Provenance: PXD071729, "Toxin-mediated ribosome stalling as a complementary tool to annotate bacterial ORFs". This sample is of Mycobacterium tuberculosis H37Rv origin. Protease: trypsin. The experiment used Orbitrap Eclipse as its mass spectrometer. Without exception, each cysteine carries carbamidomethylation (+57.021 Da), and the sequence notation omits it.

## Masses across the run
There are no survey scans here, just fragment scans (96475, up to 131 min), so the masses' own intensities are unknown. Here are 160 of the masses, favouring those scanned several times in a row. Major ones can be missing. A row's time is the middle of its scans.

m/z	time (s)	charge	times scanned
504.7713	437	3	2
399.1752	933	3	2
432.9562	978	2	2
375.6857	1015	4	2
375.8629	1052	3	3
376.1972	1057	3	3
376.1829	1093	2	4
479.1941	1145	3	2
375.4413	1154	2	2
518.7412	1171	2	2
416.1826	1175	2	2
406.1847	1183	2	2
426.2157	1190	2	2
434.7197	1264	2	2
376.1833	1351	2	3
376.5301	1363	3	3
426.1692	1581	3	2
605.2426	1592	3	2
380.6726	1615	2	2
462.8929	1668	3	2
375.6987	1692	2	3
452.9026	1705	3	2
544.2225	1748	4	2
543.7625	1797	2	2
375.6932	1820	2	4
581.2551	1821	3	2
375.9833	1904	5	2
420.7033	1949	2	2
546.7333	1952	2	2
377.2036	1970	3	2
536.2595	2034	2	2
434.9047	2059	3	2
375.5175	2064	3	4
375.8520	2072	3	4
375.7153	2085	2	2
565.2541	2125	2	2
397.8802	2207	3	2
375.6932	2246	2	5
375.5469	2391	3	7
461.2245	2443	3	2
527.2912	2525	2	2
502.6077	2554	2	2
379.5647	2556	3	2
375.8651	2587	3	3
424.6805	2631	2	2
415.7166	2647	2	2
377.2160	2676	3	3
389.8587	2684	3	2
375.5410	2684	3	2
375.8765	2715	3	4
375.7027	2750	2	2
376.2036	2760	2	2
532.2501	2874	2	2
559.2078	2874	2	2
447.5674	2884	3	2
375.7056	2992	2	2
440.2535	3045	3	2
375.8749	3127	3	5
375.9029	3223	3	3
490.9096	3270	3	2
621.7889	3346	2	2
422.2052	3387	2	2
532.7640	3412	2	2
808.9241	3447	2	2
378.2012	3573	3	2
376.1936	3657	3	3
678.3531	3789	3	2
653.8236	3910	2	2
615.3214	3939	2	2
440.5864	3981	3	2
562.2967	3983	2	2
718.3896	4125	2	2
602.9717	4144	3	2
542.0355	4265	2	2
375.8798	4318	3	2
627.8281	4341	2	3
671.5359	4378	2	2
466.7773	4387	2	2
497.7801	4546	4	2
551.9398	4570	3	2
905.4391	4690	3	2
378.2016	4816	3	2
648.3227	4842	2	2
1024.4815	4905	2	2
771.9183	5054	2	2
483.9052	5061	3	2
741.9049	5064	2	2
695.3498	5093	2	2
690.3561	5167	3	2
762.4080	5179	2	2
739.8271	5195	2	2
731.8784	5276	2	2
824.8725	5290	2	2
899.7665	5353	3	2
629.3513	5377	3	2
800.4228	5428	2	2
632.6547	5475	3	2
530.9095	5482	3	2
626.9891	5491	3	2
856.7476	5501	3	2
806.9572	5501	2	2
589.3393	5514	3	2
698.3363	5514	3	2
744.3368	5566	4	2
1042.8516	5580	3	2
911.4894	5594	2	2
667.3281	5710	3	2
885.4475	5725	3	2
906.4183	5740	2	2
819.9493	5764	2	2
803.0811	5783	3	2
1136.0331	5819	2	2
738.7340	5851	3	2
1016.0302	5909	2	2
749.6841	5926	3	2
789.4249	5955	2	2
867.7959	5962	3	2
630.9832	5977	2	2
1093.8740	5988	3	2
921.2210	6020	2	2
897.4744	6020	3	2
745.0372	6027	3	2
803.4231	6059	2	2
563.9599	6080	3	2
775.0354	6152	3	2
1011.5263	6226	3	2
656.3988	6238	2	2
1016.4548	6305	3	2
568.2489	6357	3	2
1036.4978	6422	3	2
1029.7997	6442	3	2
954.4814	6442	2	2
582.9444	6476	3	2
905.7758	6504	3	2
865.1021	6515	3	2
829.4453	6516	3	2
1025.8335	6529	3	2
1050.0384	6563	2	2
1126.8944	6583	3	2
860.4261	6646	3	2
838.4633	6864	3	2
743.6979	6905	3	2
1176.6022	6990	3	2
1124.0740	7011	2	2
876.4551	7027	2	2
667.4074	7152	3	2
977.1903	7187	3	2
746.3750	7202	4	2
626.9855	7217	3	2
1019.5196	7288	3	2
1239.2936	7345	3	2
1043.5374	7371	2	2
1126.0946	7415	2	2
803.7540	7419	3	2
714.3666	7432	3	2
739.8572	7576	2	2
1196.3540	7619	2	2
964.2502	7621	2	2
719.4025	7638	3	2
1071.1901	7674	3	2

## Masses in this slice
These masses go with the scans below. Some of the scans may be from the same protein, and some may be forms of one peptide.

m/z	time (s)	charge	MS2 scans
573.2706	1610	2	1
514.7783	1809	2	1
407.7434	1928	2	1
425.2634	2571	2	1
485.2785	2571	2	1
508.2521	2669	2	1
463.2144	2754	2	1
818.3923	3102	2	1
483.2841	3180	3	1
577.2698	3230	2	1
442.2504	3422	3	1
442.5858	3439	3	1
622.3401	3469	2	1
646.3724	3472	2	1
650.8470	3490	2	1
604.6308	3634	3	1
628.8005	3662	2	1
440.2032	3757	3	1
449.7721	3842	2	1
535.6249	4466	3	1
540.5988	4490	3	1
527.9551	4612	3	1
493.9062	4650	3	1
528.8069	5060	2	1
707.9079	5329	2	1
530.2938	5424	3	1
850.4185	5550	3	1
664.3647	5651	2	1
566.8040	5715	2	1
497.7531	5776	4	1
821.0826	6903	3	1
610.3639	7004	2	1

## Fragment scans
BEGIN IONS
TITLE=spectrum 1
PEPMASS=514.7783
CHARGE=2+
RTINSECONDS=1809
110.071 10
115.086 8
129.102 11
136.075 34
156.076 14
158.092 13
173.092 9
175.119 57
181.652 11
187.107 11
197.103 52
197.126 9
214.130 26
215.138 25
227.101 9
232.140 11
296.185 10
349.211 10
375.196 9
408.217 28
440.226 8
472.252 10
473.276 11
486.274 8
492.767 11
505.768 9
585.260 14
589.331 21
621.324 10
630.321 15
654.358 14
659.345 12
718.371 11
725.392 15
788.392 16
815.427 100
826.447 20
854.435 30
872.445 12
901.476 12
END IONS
Peak labels:
158.092 y1-NH3
173.092 internal TA
175.119 y1
197.103 b2-NH3
214.130 b2
215.138 internal LT
227.101 internal PE
375.196 y3
408.217 y7 2+
440.226 b4
486.274 y8 2+
505.768 precursor-H2O 2+
589.331 y5
654.358 b6
718.371 y6
725.392 b7
815.427 y7
826.447 a8
854.435 b8
Proposed sequence: GRPELTAER
Estimated confidence: 99%

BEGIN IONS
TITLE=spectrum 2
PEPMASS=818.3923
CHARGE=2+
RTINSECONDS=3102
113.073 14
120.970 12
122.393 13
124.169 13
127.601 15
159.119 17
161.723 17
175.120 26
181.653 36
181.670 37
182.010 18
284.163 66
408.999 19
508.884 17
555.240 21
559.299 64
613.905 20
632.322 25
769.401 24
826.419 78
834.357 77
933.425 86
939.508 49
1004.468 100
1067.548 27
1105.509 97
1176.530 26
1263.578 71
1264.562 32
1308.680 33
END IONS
Peak labels:
175.120 y1
284.163 b3-H2O
559.299 y6
632.322 b7
834.357 y8
933.425 y9
1004.468 y10
1105.509 y11
1263.578 y13
Proposed sequence: STLASATAVCDAGAGQR
Estimated confidence: 99%

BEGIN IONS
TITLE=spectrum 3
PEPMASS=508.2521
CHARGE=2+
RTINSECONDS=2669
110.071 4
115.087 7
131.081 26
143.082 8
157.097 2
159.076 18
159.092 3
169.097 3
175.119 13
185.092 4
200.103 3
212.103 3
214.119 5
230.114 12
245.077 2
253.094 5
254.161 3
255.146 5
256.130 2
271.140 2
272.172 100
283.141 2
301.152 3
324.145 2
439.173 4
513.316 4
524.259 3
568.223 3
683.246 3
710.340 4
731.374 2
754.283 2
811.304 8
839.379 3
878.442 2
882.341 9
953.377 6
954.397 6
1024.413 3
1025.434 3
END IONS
Peak labels:
110.071 imm(H)
175.119 y1
731.374 y7
878.442 y8
Proposed sequence: HFELGAADR
Estimated confidence: 90%
Probable co-eluting peptide: SAAAAAGADEWHDPR (3+), giving b2 159.076, b3 230.114, y2 272.172, b4 301.152, y4 524.259, y5 710.340, y6 839.379

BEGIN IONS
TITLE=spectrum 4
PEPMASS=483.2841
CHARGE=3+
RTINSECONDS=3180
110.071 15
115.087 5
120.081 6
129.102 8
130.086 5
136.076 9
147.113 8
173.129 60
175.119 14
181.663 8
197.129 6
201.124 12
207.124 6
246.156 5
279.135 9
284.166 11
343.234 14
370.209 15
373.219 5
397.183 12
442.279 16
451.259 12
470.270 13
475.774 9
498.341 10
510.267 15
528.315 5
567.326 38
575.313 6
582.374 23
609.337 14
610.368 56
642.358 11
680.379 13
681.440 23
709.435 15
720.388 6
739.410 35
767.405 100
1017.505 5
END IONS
Peak labels:
129.102 y1-H2O
130.086 y1-NH3
147.113 y1
343.234 y3
370.209 y7 2+
397.183 internal PNGQ
442.279 b4
528.315 y5
582.374 a6
610.368 b6
642.358 y6
681.440 a7
709.435 b7
739.410 y7
Proposed sequence: RLTAPAVPNGQPVK
Estimated confidence: 99%

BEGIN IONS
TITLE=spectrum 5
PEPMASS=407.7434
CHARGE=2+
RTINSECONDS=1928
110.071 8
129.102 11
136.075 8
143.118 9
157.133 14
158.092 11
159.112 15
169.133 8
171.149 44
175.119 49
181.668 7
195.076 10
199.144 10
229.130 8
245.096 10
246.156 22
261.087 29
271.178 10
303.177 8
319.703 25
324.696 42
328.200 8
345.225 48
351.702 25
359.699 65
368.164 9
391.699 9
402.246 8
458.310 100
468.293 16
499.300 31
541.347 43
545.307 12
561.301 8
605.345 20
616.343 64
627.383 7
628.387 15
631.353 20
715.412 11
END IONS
Peak labels:
158.092 y1-NH3
171.149 a2
175.119 y1
199.144 b2
328.200 y3-NH3
345.225 y3
545.307 y5
616.343 y6
715.412 y7
Proposed sequence: VVAAEAVR
Estimated confidence: 95%

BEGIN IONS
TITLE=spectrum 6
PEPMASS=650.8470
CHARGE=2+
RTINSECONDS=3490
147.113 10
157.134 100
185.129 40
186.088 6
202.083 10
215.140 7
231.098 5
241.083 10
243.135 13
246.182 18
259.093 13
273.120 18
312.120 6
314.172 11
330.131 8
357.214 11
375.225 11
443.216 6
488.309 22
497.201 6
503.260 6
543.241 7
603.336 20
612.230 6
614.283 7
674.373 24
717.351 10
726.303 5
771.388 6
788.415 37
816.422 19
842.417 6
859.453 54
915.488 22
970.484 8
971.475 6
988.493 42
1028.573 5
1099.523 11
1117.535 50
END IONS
Peak labels:
202.083 b3
273.120 b4
503.260 y4
717.351 y6
816.422 y7
915.488 y8
1028.573 y9
Proposed sequence: SGGAIVVVDEAQR
Estimated confidence: 90%

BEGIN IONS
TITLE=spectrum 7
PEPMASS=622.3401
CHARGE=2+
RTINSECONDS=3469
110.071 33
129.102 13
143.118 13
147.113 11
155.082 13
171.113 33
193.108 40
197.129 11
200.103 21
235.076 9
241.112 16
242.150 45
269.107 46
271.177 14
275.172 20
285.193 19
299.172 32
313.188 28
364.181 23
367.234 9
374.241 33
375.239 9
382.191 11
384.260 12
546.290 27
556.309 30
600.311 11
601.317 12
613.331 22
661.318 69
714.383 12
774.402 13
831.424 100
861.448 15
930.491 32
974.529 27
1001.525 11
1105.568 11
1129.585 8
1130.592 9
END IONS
Peak labels: no ion series assigned
Proposed sequence: not identified
Seems to contain ions of: IGAAVGINGDVGAK (2+), giving y1 147.113, b2 171.113, b3 242.150, y3 275.172, b4 313.188, y4 374.241, y6 546.290

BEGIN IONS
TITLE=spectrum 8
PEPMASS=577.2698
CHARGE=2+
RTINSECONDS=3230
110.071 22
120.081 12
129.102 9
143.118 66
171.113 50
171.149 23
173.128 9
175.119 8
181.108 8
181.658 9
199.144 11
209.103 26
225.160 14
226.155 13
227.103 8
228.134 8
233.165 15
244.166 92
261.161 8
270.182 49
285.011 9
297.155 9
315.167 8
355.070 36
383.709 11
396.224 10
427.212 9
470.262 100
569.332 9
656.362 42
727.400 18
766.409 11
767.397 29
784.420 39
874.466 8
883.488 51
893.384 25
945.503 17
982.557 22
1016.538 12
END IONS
Peak labels:
120.081 imm(F)
175.119 y1
233.165 a2
261.161 b2
893.384 y8
Proposed sequence: FLAVDDCGTR
Estimated confidence: 60%
Other candidates: something else, 40%
Probable co-eluting peptide: AVVVQSVPEPK (2+), giving b2 171.113, y2 244.166, b3 270.182, y4 470.262, y5 569.332, y6 656.362, y7 784.420, y8 883.488, y9 982.557

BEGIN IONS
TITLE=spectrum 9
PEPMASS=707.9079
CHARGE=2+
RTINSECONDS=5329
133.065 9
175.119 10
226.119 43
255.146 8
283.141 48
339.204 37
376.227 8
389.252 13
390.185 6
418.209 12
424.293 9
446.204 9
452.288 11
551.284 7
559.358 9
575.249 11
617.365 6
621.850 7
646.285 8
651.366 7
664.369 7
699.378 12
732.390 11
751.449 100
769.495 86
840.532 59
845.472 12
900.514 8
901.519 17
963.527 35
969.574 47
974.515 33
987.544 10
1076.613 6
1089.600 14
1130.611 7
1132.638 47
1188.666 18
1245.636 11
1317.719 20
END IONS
Peak labels:
175.119 y1
339.204 b3
376.227 y7 2+
424.293 a4
452.288 b4
551.284 internal PQLPD
651.366 y12 2+
664.369 b6
751.449 y7
963.527 y9
1076.613 y10
Proposed sequence: IPQLPDPPALPTR
Estimated confidence: 90%
Probable co-eluting peptide: VADGVELDIDTLR (2+), giving y3 389.252, y5 617.365, y6 732.390, y7 845.472, y8 974.515, y10 1130.611, y11 1245.636

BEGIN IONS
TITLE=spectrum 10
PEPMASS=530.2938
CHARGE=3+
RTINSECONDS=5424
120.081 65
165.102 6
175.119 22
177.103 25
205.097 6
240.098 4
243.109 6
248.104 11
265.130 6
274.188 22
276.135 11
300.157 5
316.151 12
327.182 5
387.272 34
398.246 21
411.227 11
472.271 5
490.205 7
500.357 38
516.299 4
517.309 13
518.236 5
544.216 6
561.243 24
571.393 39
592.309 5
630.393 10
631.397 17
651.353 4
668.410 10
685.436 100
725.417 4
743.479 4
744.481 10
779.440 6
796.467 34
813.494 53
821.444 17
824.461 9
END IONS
Peak labels:
175.119 y1
240.098 b2-NH3
327.182 y5 2+
411.227 y7 2+
516.299 y4
517.309 y9 2+
651.353 b6-H2O
821.444 y7
Proposed sequence: QQLADLVPAHMIPR
Estimated confidence: 90%

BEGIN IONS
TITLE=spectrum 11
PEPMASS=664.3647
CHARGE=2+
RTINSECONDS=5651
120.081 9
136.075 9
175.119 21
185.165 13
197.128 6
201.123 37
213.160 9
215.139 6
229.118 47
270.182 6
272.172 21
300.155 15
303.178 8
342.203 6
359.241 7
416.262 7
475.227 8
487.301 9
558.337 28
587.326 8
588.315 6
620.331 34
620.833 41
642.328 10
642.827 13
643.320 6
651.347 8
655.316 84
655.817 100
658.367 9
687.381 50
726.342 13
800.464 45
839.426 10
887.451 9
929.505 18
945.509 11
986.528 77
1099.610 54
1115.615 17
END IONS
Peak labels:
175.119 y1
201.123 a2
229.118 b2
300.155 internal ELG
303.178 y2
342.203 b3
416.262 y3
487.301 y4
558.337 y5
687.381 y6
800.464 y7
929.505 y8
986.528 y9
1099.610 y10
Proposed sequence: VELGEIEAALQR
Estimated confidence: 99%

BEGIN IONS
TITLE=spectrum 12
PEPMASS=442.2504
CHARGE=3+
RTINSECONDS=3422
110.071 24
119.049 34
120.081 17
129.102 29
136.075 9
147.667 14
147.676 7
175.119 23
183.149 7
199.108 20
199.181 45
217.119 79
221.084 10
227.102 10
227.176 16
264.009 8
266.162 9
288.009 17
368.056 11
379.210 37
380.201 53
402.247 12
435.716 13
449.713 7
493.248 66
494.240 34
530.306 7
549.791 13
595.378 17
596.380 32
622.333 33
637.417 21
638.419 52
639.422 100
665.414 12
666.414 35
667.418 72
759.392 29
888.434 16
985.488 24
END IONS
Peak labels:
110.071 imm(H)
120.081 imm(F)
175.119 y1
199.108 internal PE-CO
199.181 a2
227.102 internal PE
227.176 b2
266.162 internal HK
379.210 y3
380.201 y6 2+
435.716 y7-H2O 2+
493.248 y8 2+
494.240 y4
549.791 y9 2+
622.333 y5
759.392 y6
888.434 y7
985.488 y8
Proposed sequence: ILLPEHKDFGR
Estimated confidence: 99%

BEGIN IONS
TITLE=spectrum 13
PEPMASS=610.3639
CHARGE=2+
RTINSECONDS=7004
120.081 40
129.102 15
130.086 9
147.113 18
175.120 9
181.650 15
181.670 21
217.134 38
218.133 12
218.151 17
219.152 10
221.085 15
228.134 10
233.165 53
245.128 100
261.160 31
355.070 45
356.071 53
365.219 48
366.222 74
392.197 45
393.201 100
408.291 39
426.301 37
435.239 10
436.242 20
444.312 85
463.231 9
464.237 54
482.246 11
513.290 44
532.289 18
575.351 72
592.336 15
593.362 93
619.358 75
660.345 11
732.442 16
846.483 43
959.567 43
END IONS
Peak labels:
120.081 imm(F)
175.120 y1
233.165 a2
261.160 b2
392.197 y3-NH3
619.358 y5
732.442 y6
846.483 y7
959.567 y8
Proposed sequence: FLLNLPLFSR
Estimated confidence: 99%

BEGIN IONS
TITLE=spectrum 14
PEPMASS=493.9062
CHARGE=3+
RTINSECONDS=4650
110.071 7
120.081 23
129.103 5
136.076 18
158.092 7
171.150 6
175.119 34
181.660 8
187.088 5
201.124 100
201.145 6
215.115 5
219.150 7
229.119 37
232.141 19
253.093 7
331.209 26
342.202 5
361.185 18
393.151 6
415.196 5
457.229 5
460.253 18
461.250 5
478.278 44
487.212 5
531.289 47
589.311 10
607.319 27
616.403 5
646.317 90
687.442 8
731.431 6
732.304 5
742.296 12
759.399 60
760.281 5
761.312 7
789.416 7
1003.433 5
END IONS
Peak labels:
110.071 imm(H)
120.081 imm(F)
136.076 imm(Y)
158.092 y1-NH3
175.119 y1
215.115 y2-NH3
232.141 y2
331.209 y3
461.250 y4-NH3
478.278 y4
487.212 b3
589.311 y5-H2O
607.319 y5
742.296 b6-H2O
Proposed sequence: YWHDGTLEFVGR
Estimated confidence: 99%
Probable co-eluting peptide: DLLDAVADR (2+), giving b2 229.119, b3 342.202, y3 361.185, b4 457.229, y4 460.253, y5 531.289, y6 646.317, y7 759.399

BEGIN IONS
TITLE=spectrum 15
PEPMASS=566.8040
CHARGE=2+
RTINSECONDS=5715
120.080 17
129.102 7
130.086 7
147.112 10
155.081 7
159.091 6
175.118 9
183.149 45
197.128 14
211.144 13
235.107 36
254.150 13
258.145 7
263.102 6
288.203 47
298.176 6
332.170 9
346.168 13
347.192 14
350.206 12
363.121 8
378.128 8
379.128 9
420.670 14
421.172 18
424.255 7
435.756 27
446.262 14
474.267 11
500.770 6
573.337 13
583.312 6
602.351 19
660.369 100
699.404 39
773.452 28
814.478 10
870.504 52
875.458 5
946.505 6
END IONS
Peak labels:
120.080 imm(F)
175.118 y1
183.149 internal PI-CO
211.144 internal PI
235.107 a2
258.145 internal SVA
263.102 b2
288.203 y2
298.176 internal PIS
435.756 y8 2+
474.267 y4
573.337 y5
583.312 internal PISVAD
660.369 y6
773.452 y7
870.504 y8
Proposed sequence: DFPISVADLR
Estimated confidence: 99%

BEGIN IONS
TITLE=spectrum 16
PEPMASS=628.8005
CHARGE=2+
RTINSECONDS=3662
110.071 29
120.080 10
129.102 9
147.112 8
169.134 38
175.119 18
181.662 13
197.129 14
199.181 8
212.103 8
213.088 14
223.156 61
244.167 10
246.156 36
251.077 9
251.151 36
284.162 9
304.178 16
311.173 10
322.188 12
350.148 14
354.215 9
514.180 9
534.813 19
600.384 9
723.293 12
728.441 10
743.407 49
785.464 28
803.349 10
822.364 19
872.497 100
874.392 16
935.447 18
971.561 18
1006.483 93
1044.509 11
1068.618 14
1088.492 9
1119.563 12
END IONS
Peak labels:
120.080 imm(F)
175.119 y1
304.178 y2-H2O
322.188 y2
803.349 y6
874.392 y7
Proposed sequence: APGGVAYACSFR as its M+1 isotope
Estimated confidence: 65%
Other candidates: something else, 35%

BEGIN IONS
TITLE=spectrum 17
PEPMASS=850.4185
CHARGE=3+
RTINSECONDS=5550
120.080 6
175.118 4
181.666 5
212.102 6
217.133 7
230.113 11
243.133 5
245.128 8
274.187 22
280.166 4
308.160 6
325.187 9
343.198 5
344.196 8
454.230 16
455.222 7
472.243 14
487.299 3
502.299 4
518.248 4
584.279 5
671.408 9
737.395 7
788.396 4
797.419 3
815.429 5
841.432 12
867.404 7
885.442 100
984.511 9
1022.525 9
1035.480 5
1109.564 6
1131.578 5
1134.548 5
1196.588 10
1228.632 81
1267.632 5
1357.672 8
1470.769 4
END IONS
Peak labels:
120.080 imm(F)
175.118 y1
487.299 y4
584.279 b5
737.395 y6
841.432 y16 2+
867.404 b8
1022.525 y9
1035.480 b10
1109.564 y10
1134.548 b11
1196.588 y11
1267.632 y12
Proposed sequence: QAQQQPDAPAVFASSGDLSYAQLR as its M+1 isotope
Estimated confidence: 90%

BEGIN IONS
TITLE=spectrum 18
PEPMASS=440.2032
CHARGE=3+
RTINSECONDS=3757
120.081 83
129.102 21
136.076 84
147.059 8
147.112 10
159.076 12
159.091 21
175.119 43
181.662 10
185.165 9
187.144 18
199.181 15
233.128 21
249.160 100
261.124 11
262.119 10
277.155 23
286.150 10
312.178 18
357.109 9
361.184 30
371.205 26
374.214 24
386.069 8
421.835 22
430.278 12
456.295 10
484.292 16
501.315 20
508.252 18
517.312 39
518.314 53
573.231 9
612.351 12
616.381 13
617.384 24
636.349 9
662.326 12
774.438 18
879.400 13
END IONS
Peak labels:
159.076 a2
159.091 imm(W)
175.119 y1
286.150 y2-NH3
374.214 y3
573.231 b5
Proposed sequence: DADRDWWAQR
Estimated confidence: 90%
Probable co-eluting peptide: GGFVSAALR (2+), giving b3 262.119, b4 361.184, y4 430.278, y5 517.312, y6 616.381

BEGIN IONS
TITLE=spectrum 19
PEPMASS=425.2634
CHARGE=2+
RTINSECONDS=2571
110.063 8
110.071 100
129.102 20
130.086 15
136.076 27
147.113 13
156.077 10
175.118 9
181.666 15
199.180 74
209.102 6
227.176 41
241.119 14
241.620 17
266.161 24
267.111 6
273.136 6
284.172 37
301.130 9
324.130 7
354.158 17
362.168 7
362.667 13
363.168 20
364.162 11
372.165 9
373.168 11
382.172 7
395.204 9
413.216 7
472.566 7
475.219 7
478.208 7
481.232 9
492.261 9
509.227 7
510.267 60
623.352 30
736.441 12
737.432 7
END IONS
Relative to scan 12, the neutral mass is about 475.22 Da lighter. The peaks in common include scan 12's b2. Shifted by that mass: scan 12's y5 to 147.113 (y1 here), y6 to 284.172 (y2 here), y7 to 413.216 (y3 here), y8 to 510.267 (y4 here).
Peak labels:
110.071 imm(H)
129.102 y1-H2O
130.086 y1-NH3
147.113 y1
199.180 a2
227.176 b2
266.161 y2-H2O
267.111 internal EH
284.172 y2
364.162 internal PEH
395.204 y3-H2O
413.216 y3
492.261 y4-H2O
510.267 y4
623.352 y5
736.441 y6
Proposed sequence: ILLPEHK
Estimated confidence: 99%

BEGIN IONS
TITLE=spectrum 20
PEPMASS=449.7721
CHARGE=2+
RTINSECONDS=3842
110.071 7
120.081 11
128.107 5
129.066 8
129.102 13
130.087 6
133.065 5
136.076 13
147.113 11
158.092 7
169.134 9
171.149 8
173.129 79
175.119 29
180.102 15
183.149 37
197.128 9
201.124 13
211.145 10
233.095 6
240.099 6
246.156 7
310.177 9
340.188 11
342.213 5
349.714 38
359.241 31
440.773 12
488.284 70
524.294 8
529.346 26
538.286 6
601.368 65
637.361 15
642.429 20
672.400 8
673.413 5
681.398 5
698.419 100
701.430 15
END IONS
Peak labels:
158.092 y1-NH3
169.134 internal VP-CO
173.129 a2
175.119 y1
183.149 internal PL-CO
197.128 internal VP
201.124 b2
211.145 internal PL
246.156 y2
340.188 internal PLE
342.213 y3-NH3
349.714 y6 2+
359.241 y3
488.284 y4
601.368 y5
681.398 y6-NH3
698.419 y6
Proposed sequence: TVPLELAR
Estimated confidence: 99%

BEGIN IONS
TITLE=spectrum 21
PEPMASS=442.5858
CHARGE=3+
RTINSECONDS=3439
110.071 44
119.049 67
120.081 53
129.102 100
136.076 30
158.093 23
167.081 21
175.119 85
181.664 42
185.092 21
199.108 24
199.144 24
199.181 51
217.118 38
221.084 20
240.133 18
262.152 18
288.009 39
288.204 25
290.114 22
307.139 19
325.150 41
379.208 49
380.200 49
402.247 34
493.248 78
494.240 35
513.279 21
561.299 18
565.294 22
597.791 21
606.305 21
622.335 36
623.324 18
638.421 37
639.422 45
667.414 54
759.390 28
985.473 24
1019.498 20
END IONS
Peak labels:
110.071 imm(H)
120.081 imm(F)
158.093 y1-NH3
175.119 y1
199.181 a2
379.208 y3
380.200 y6 2+
493.248 y8 2+
494.240 y4
622.335 y5
759.390 y6
985.473 y8
Proposed sequence: ILLPEHKDFGR as its M+1 isotope
Estimated confidence: 99%

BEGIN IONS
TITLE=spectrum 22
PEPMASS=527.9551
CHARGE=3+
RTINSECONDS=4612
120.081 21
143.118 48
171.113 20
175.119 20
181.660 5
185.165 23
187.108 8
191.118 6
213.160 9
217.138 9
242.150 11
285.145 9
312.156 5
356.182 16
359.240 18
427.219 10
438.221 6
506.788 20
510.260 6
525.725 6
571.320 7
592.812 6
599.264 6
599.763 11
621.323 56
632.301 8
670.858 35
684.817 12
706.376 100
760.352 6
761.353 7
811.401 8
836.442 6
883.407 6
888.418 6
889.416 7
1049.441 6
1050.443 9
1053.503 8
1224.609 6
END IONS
Peak labels:
143.118 a2
171.113 b2
175.119 y1
242.150 b3
359.240 y3
506.788 y8 2+
571.320 y5
592.812 y10 2+
621.323 y11 2+
670.858 y12 2+
706.376 y13 2+
1224.609 y11-NH3
Proposed sequence: AVAVGGDWVRPDLAR
Estimated confidence: 99%

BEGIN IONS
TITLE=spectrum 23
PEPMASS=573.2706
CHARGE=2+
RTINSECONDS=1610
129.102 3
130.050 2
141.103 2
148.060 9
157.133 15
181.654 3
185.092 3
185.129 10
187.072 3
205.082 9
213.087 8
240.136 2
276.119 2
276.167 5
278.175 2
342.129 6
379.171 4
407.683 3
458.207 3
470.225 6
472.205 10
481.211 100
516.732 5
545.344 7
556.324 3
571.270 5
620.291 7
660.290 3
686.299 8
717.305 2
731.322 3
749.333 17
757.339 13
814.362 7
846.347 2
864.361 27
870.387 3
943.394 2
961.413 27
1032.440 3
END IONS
Peak labels:
130.050 y1-H2O
148.060 y1
157.133 a2
185.092 internal PD-CO
185.129 b2
187.072 y2-H2O
205.082 y2
213.087 internal PD
276.119 y3
342.129 internal PDE
470.225 internal PDEK
472.205 y9-H2O 2+
481.211 y9 2+
516.732 y10 2+
571.270 internal PDEKT
620.291 y6
686.299 internal PDEKTD
731.322 y7-H2O
749.333 y7
846.347 y8-H2O
864.361 y8
943.394 y9-H2O
961.413 y9
1032.440 y10
Proposed sequence: IAPDEKTDAGE
Estimated confidence: 99%

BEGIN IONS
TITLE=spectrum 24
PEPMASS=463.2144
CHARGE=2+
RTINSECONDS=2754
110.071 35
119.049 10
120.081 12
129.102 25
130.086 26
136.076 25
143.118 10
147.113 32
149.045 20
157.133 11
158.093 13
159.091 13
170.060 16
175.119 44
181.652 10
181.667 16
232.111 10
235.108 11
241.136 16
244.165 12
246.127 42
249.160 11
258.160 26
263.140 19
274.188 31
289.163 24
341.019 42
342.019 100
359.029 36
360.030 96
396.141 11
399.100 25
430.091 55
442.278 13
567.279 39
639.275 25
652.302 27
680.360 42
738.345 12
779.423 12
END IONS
Peak labels: no ion series assigned
Proposed sequence: unknown

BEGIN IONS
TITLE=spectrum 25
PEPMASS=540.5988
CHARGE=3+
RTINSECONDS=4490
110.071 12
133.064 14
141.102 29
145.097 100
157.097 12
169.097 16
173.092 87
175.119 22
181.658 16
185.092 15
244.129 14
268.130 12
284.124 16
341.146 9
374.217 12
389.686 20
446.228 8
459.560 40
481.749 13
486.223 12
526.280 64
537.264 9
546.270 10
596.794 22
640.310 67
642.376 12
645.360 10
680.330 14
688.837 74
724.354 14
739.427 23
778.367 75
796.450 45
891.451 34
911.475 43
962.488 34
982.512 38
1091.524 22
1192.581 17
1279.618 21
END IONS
Peak labels:
110.071 imm(H)
141.102 internal AP-CO
145.097 a2
157.097 internal PS-CO
169.097 internal AP
173.092 b2
175.119 y1
185.092 internal PS
244.129 b3
389.686 y6 2+
446.228 y7 2+
459.560 y12 3+
481.749 y8 2+
486.223 internal PSTEA
526.280 y4
537.264 y9-H2O 2+
546.270 y9 2+
596.794 y10 2+
640.310 y11 2+
688.837 y12 2+
724.354 y13 2+
778.367 y6
891.451 y7
962.488 y8
1091.524 y9
1192.581 y10
1279.618 y11
Proposed sequence: TAAPSTEALHDGFFR
Estimated confidence: 99%

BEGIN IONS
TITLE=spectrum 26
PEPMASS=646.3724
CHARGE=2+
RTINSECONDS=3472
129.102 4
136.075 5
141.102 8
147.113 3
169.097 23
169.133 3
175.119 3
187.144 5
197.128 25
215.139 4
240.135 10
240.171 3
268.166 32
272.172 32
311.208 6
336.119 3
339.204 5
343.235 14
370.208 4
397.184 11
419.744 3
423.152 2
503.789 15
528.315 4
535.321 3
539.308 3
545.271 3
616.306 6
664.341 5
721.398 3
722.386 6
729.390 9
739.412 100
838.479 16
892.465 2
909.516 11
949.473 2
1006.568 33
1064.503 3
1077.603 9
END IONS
Relative to scan 4, this peptide measures about 156.10 Da lighter. The peaks in common include scan 4's y1, y3, y5, y7 and y7 2+.
Peak labels:
129.102 y1-H2O
141.102 internal AP-CO
147.113 y1
169.097 internal AP
187.144 a2
197.128 b2-H2O
215.139 b2
240.135 internal APA
268.166 b3-H2O
339.204 internal APAV
343.235 y3
370.208 y7 2+
397.184 internal PNGQ
419.744 y8 2+
503.789 y10 2+
528.315 y5
535.321 b6-H2O
539.308 y11 2+
722.386 y7-NH3
739.412 y7
838.479 y8
909.516 y9
1006.568 y10
1077.603 y11
Proposed sequence: LTAPAVPNGQPVK
Estimated confidence: 99%
Probable co-eluting peptide: LDDGYLAASDPR (2+), giving y1 175.119, y2 272.172, y5 545.271, y6 616.306, y7 729.390, y9 949.473, y10 1064.503

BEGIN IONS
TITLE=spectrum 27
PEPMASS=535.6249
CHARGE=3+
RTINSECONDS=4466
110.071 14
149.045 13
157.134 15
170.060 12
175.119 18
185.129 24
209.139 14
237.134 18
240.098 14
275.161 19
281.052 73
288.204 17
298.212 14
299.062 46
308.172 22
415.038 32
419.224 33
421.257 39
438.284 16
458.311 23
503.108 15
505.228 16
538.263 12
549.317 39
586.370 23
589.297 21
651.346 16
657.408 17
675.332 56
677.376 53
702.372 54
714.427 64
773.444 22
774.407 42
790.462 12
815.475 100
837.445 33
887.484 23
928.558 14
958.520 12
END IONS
Compared with scan 10, this peptide measures about 15.99 Da heavier. Shared peaks include scan 10's y1. Shifted by that mass, divided by the ion's charge: scan 10's y7 to 837.445, y7 2+ to 419.224.
Peak labels:
110.071 imm(H)
175.119 y1
240.098 b2-NH3
419.224 y7 2+
538.263 b5-H2O
651.346 b6-H2O
773.444 y7-CH4SO
837.445 y7
Proposed sequence: QQLADLVPAHM(+15.99)IPR
Estimated confidence: 60%
Other candidates: something else, 40%
Probable co-eluting peptide: HVALQQLTGAQAVIR (3+), giving b2 237.134, y2 288.204, b3 308.172, b4 421.257, y4 458.311, b5 549.317, y5 586.370, y6 657.408, b6 677.376, y7 714.427, b7 790.462, y8 815.475, y9 928.558

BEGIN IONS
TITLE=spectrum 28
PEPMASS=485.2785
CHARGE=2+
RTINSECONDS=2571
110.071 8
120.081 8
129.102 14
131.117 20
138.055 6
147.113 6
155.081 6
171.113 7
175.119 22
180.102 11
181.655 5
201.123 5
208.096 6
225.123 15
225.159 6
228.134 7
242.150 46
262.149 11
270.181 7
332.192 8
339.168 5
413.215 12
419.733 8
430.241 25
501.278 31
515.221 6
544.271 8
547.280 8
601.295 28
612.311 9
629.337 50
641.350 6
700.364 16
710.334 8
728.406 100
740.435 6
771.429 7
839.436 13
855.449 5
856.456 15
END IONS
Peak labels:
175.119 y1
225.123 b2-NH3
228.134 internal QV
242.150 b2
413.215 y4-NH3
419.733 y8-H2O 2+
430.241 y4
501.278 y5
612.311 y6-NH3
629.337 y6
728.406 y7
839.436 y8-NH3
856.456 y8
Proposed sequence: LQVQAPSAR
Estimated confidence: 99%

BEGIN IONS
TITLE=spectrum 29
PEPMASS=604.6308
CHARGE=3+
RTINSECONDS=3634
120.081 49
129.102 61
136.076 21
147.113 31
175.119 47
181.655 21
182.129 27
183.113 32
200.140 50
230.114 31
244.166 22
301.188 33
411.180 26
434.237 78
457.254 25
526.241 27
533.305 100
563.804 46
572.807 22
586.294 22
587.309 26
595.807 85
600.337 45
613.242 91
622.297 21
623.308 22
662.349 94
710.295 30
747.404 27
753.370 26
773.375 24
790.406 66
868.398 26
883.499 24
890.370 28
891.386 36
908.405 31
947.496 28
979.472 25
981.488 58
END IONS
Peak labels:
175.119 y1
411.180 b3
434.237 y4
533.305 y5
613.242 b5
662.349 y6
710.295 b6
773.375 y7-NH3
790.406 y7
Proposed sequence: CLHSDPPTLQEVSTAR as its M+1 isotope
Estimated confidence: 99%

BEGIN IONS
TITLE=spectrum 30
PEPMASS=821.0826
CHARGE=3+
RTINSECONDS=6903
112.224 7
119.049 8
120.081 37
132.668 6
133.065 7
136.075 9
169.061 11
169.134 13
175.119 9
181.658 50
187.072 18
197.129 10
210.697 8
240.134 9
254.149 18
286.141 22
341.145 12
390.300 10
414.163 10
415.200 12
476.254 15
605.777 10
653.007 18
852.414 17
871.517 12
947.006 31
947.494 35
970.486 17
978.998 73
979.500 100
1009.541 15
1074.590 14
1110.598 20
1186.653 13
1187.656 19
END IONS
Peak labels:
120.081 imm(F)
169.061 b2-H2O
175.119 y1
187.072 b2
254.149 internal PGV
286.141 b3
415.200 b4-H2O
852.414 y14 2+
970.486 y17-NH3 2+
978.998 y17 2+
979.500 y17 2+ isotope
1009.541 y8
1110.598 y9
Proposed sequence: EGVFAPGVIDAM(+15.99)FTHQVDELLR as its M+1 isotope
Estimated confidence: 90%

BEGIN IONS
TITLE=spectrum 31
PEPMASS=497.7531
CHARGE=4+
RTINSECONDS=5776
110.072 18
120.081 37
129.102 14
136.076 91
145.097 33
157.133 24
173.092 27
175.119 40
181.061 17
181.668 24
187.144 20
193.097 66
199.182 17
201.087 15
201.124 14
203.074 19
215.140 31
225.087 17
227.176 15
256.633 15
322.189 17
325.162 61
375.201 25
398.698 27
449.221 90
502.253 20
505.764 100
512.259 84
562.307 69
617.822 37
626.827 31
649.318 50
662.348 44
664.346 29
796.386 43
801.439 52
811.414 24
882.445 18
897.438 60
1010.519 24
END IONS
Peak labels:
110.072 imm(H)
120.081 imm(F)
136.076 imm(Y)
145.097 a2
173.092 b2
175.119 y1
187.144 internal LT-CO
199.182 internal LL-CO
201.087 internal AE
215.140 internal LT
227.176 internal LL
256.633 y4 2+
325.162 y5 2+
375.201 y3
398.698 y6 2+
449.221 y7 2+
502.253 b5
505.764 y8 2+
512.259 y4
562.307 y9 2+
617.822 y10-H2O 2+
626.827 y10 2+
649.318 y5
662.348 y11 2+
796.386 y6
897.438 y7
1010.519 y8
Proposed sequence: TALTDYAELLTFHHAER
Estimated confidence: 99%

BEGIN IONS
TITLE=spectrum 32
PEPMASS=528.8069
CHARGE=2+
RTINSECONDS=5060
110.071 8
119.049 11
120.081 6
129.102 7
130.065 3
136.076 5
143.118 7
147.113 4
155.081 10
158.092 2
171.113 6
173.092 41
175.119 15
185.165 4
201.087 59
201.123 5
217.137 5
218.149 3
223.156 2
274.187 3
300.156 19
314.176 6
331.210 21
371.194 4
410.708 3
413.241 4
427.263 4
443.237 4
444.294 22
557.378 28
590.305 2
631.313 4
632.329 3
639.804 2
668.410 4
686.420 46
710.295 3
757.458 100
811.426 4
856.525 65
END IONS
Peak labels:
143.118 internal VA-CO
158.092 y1-NH3
171.113 internal VA
173.092 a2
175.119 y1
201.087 b2
274.187 y2
300.156 b3
331.210 y3
371.194 b4
413.241 internal VAEL
427.263 y4-NH3
444.294 y4
557.378 y5
668.410 y6-H2O
686.420 y6
757.458 y7
856.525 y8
Proposed sequence: AEVAELLGVR
Estimated confidence: 99%

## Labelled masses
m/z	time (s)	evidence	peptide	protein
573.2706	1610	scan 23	IAPDEKTDAGE	Rv2083 (or a close relative)
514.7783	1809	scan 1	GRPELTAER	mbtB
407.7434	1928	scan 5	VVAAEAVR	Rv2184c
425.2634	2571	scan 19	ILLPEHK	Rv2083 (or a close relative)
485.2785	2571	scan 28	LQVQAPSAR	mbtB
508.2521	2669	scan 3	HFELGAADR	mbtB
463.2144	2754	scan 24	unlabelled	-
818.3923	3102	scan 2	STLASATAVCDAGAGQR	Rv2184c
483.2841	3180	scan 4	RLTAPAVPNGQPVK	Rv2083
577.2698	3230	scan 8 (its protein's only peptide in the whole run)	FLAVDDCGTR (uncertain)	Probable carbon monoxyde dehydrogenase (Large chain) (O53708), if the peptide is right (rests on one peptide)
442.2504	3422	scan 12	ILLPEHKDFGR	Rv2083 (or a close relative)
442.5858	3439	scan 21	ILLPEHKDFGR as its M+1 isotope	Rv2083 (or a close relative)
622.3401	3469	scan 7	unlabelled	-
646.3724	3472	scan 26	LTAPAVPNGQPVK	Rv2083
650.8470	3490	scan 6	SGGAIVVVDEAQR	mbtB
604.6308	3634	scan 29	CLHSDPPTLQEVSTAR as its M+1 isotope	ppx2
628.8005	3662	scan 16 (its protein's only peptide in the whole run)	APGGVAYACSFR as its M+1 isotope (uncertain)	Probable carbon monoxyde dehydrogenase (Large chain) (O53708), if the peptide is right (rests on one peptide)
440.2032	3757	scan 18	DADRDWWAQR	mbtB
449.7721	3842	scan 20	TVPLELAR	ppx2
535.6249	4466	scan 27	QQLADLVPAHM(+15.99)IPR (uncertain)	mbtB, if the peptide is right
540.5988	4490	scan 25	TAAPSTEALHDGFFR	mbtB
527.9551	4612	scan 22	AVAVGGDWVRPDLAR	mbtB
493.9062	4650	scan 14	YWHDGTLEFVGR	mbtB
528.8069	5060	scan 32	AEVAELLGVR	mbtB
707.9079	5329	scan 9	IPQLPDPPALPTR	mbtB
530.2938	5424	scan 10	QQLADLVPAHMIPR	mbtB
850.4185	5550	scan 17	QAQQQPDAPAVFASSGDLSYAQLR as its M+1 isotope	mbtB
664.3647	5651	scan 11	VELGEIEAALQR	mbtB
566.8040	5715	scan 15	DFPISVADLR	mbtB
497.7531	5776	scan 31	TALTDYAELLTFHHAER	ppx2
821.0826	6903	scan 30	EGVFAPGVIDAM(+15.99)FTHQVDELLR as its M+1 isotope	mbtB
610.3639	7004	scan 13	FLLNLPLFSR	mbtB

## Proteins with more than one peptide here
- Scans 1, 3, 6, 9, 10, 11, 13, 14, 15, 17, 18, 22, 25, 28, 30 and 32: 16 peptides of Phenyloxazoline synthase MbtB (mbtB, P9WQ63). These scans cover residues 13-22, 174-183, 281-303, 360-369, 494-515, 546-584, 725-733, 755-767, 808-822, 824-832, 906-914, 932-943, 955-966 and 1003-1016 of its 1414 residues. Scan 27 may belong here too.
- Scans 2 and 5: 2 peptides of Protein Rv2184c (Rv2184c, O53518). These scans cover residues 24-40 and 230-237 of its 420 residues.
- Scans 4, 12, 19, 21, 23 and 26: 5 peptides of Uncharacterized protein Rv2083 (Rv2083, P9WLK3). These scans cover residues 255-268 and 293-314 of its 314 residues. 3 of the peptides could also come from a close relative.
- Scans 20, 29 and 31: 3 peptides of Exopolyphosphatase 2 (ppx2, P96374). These scans cover residues 64-80, 178-193 and 206-213 of its 319 residues.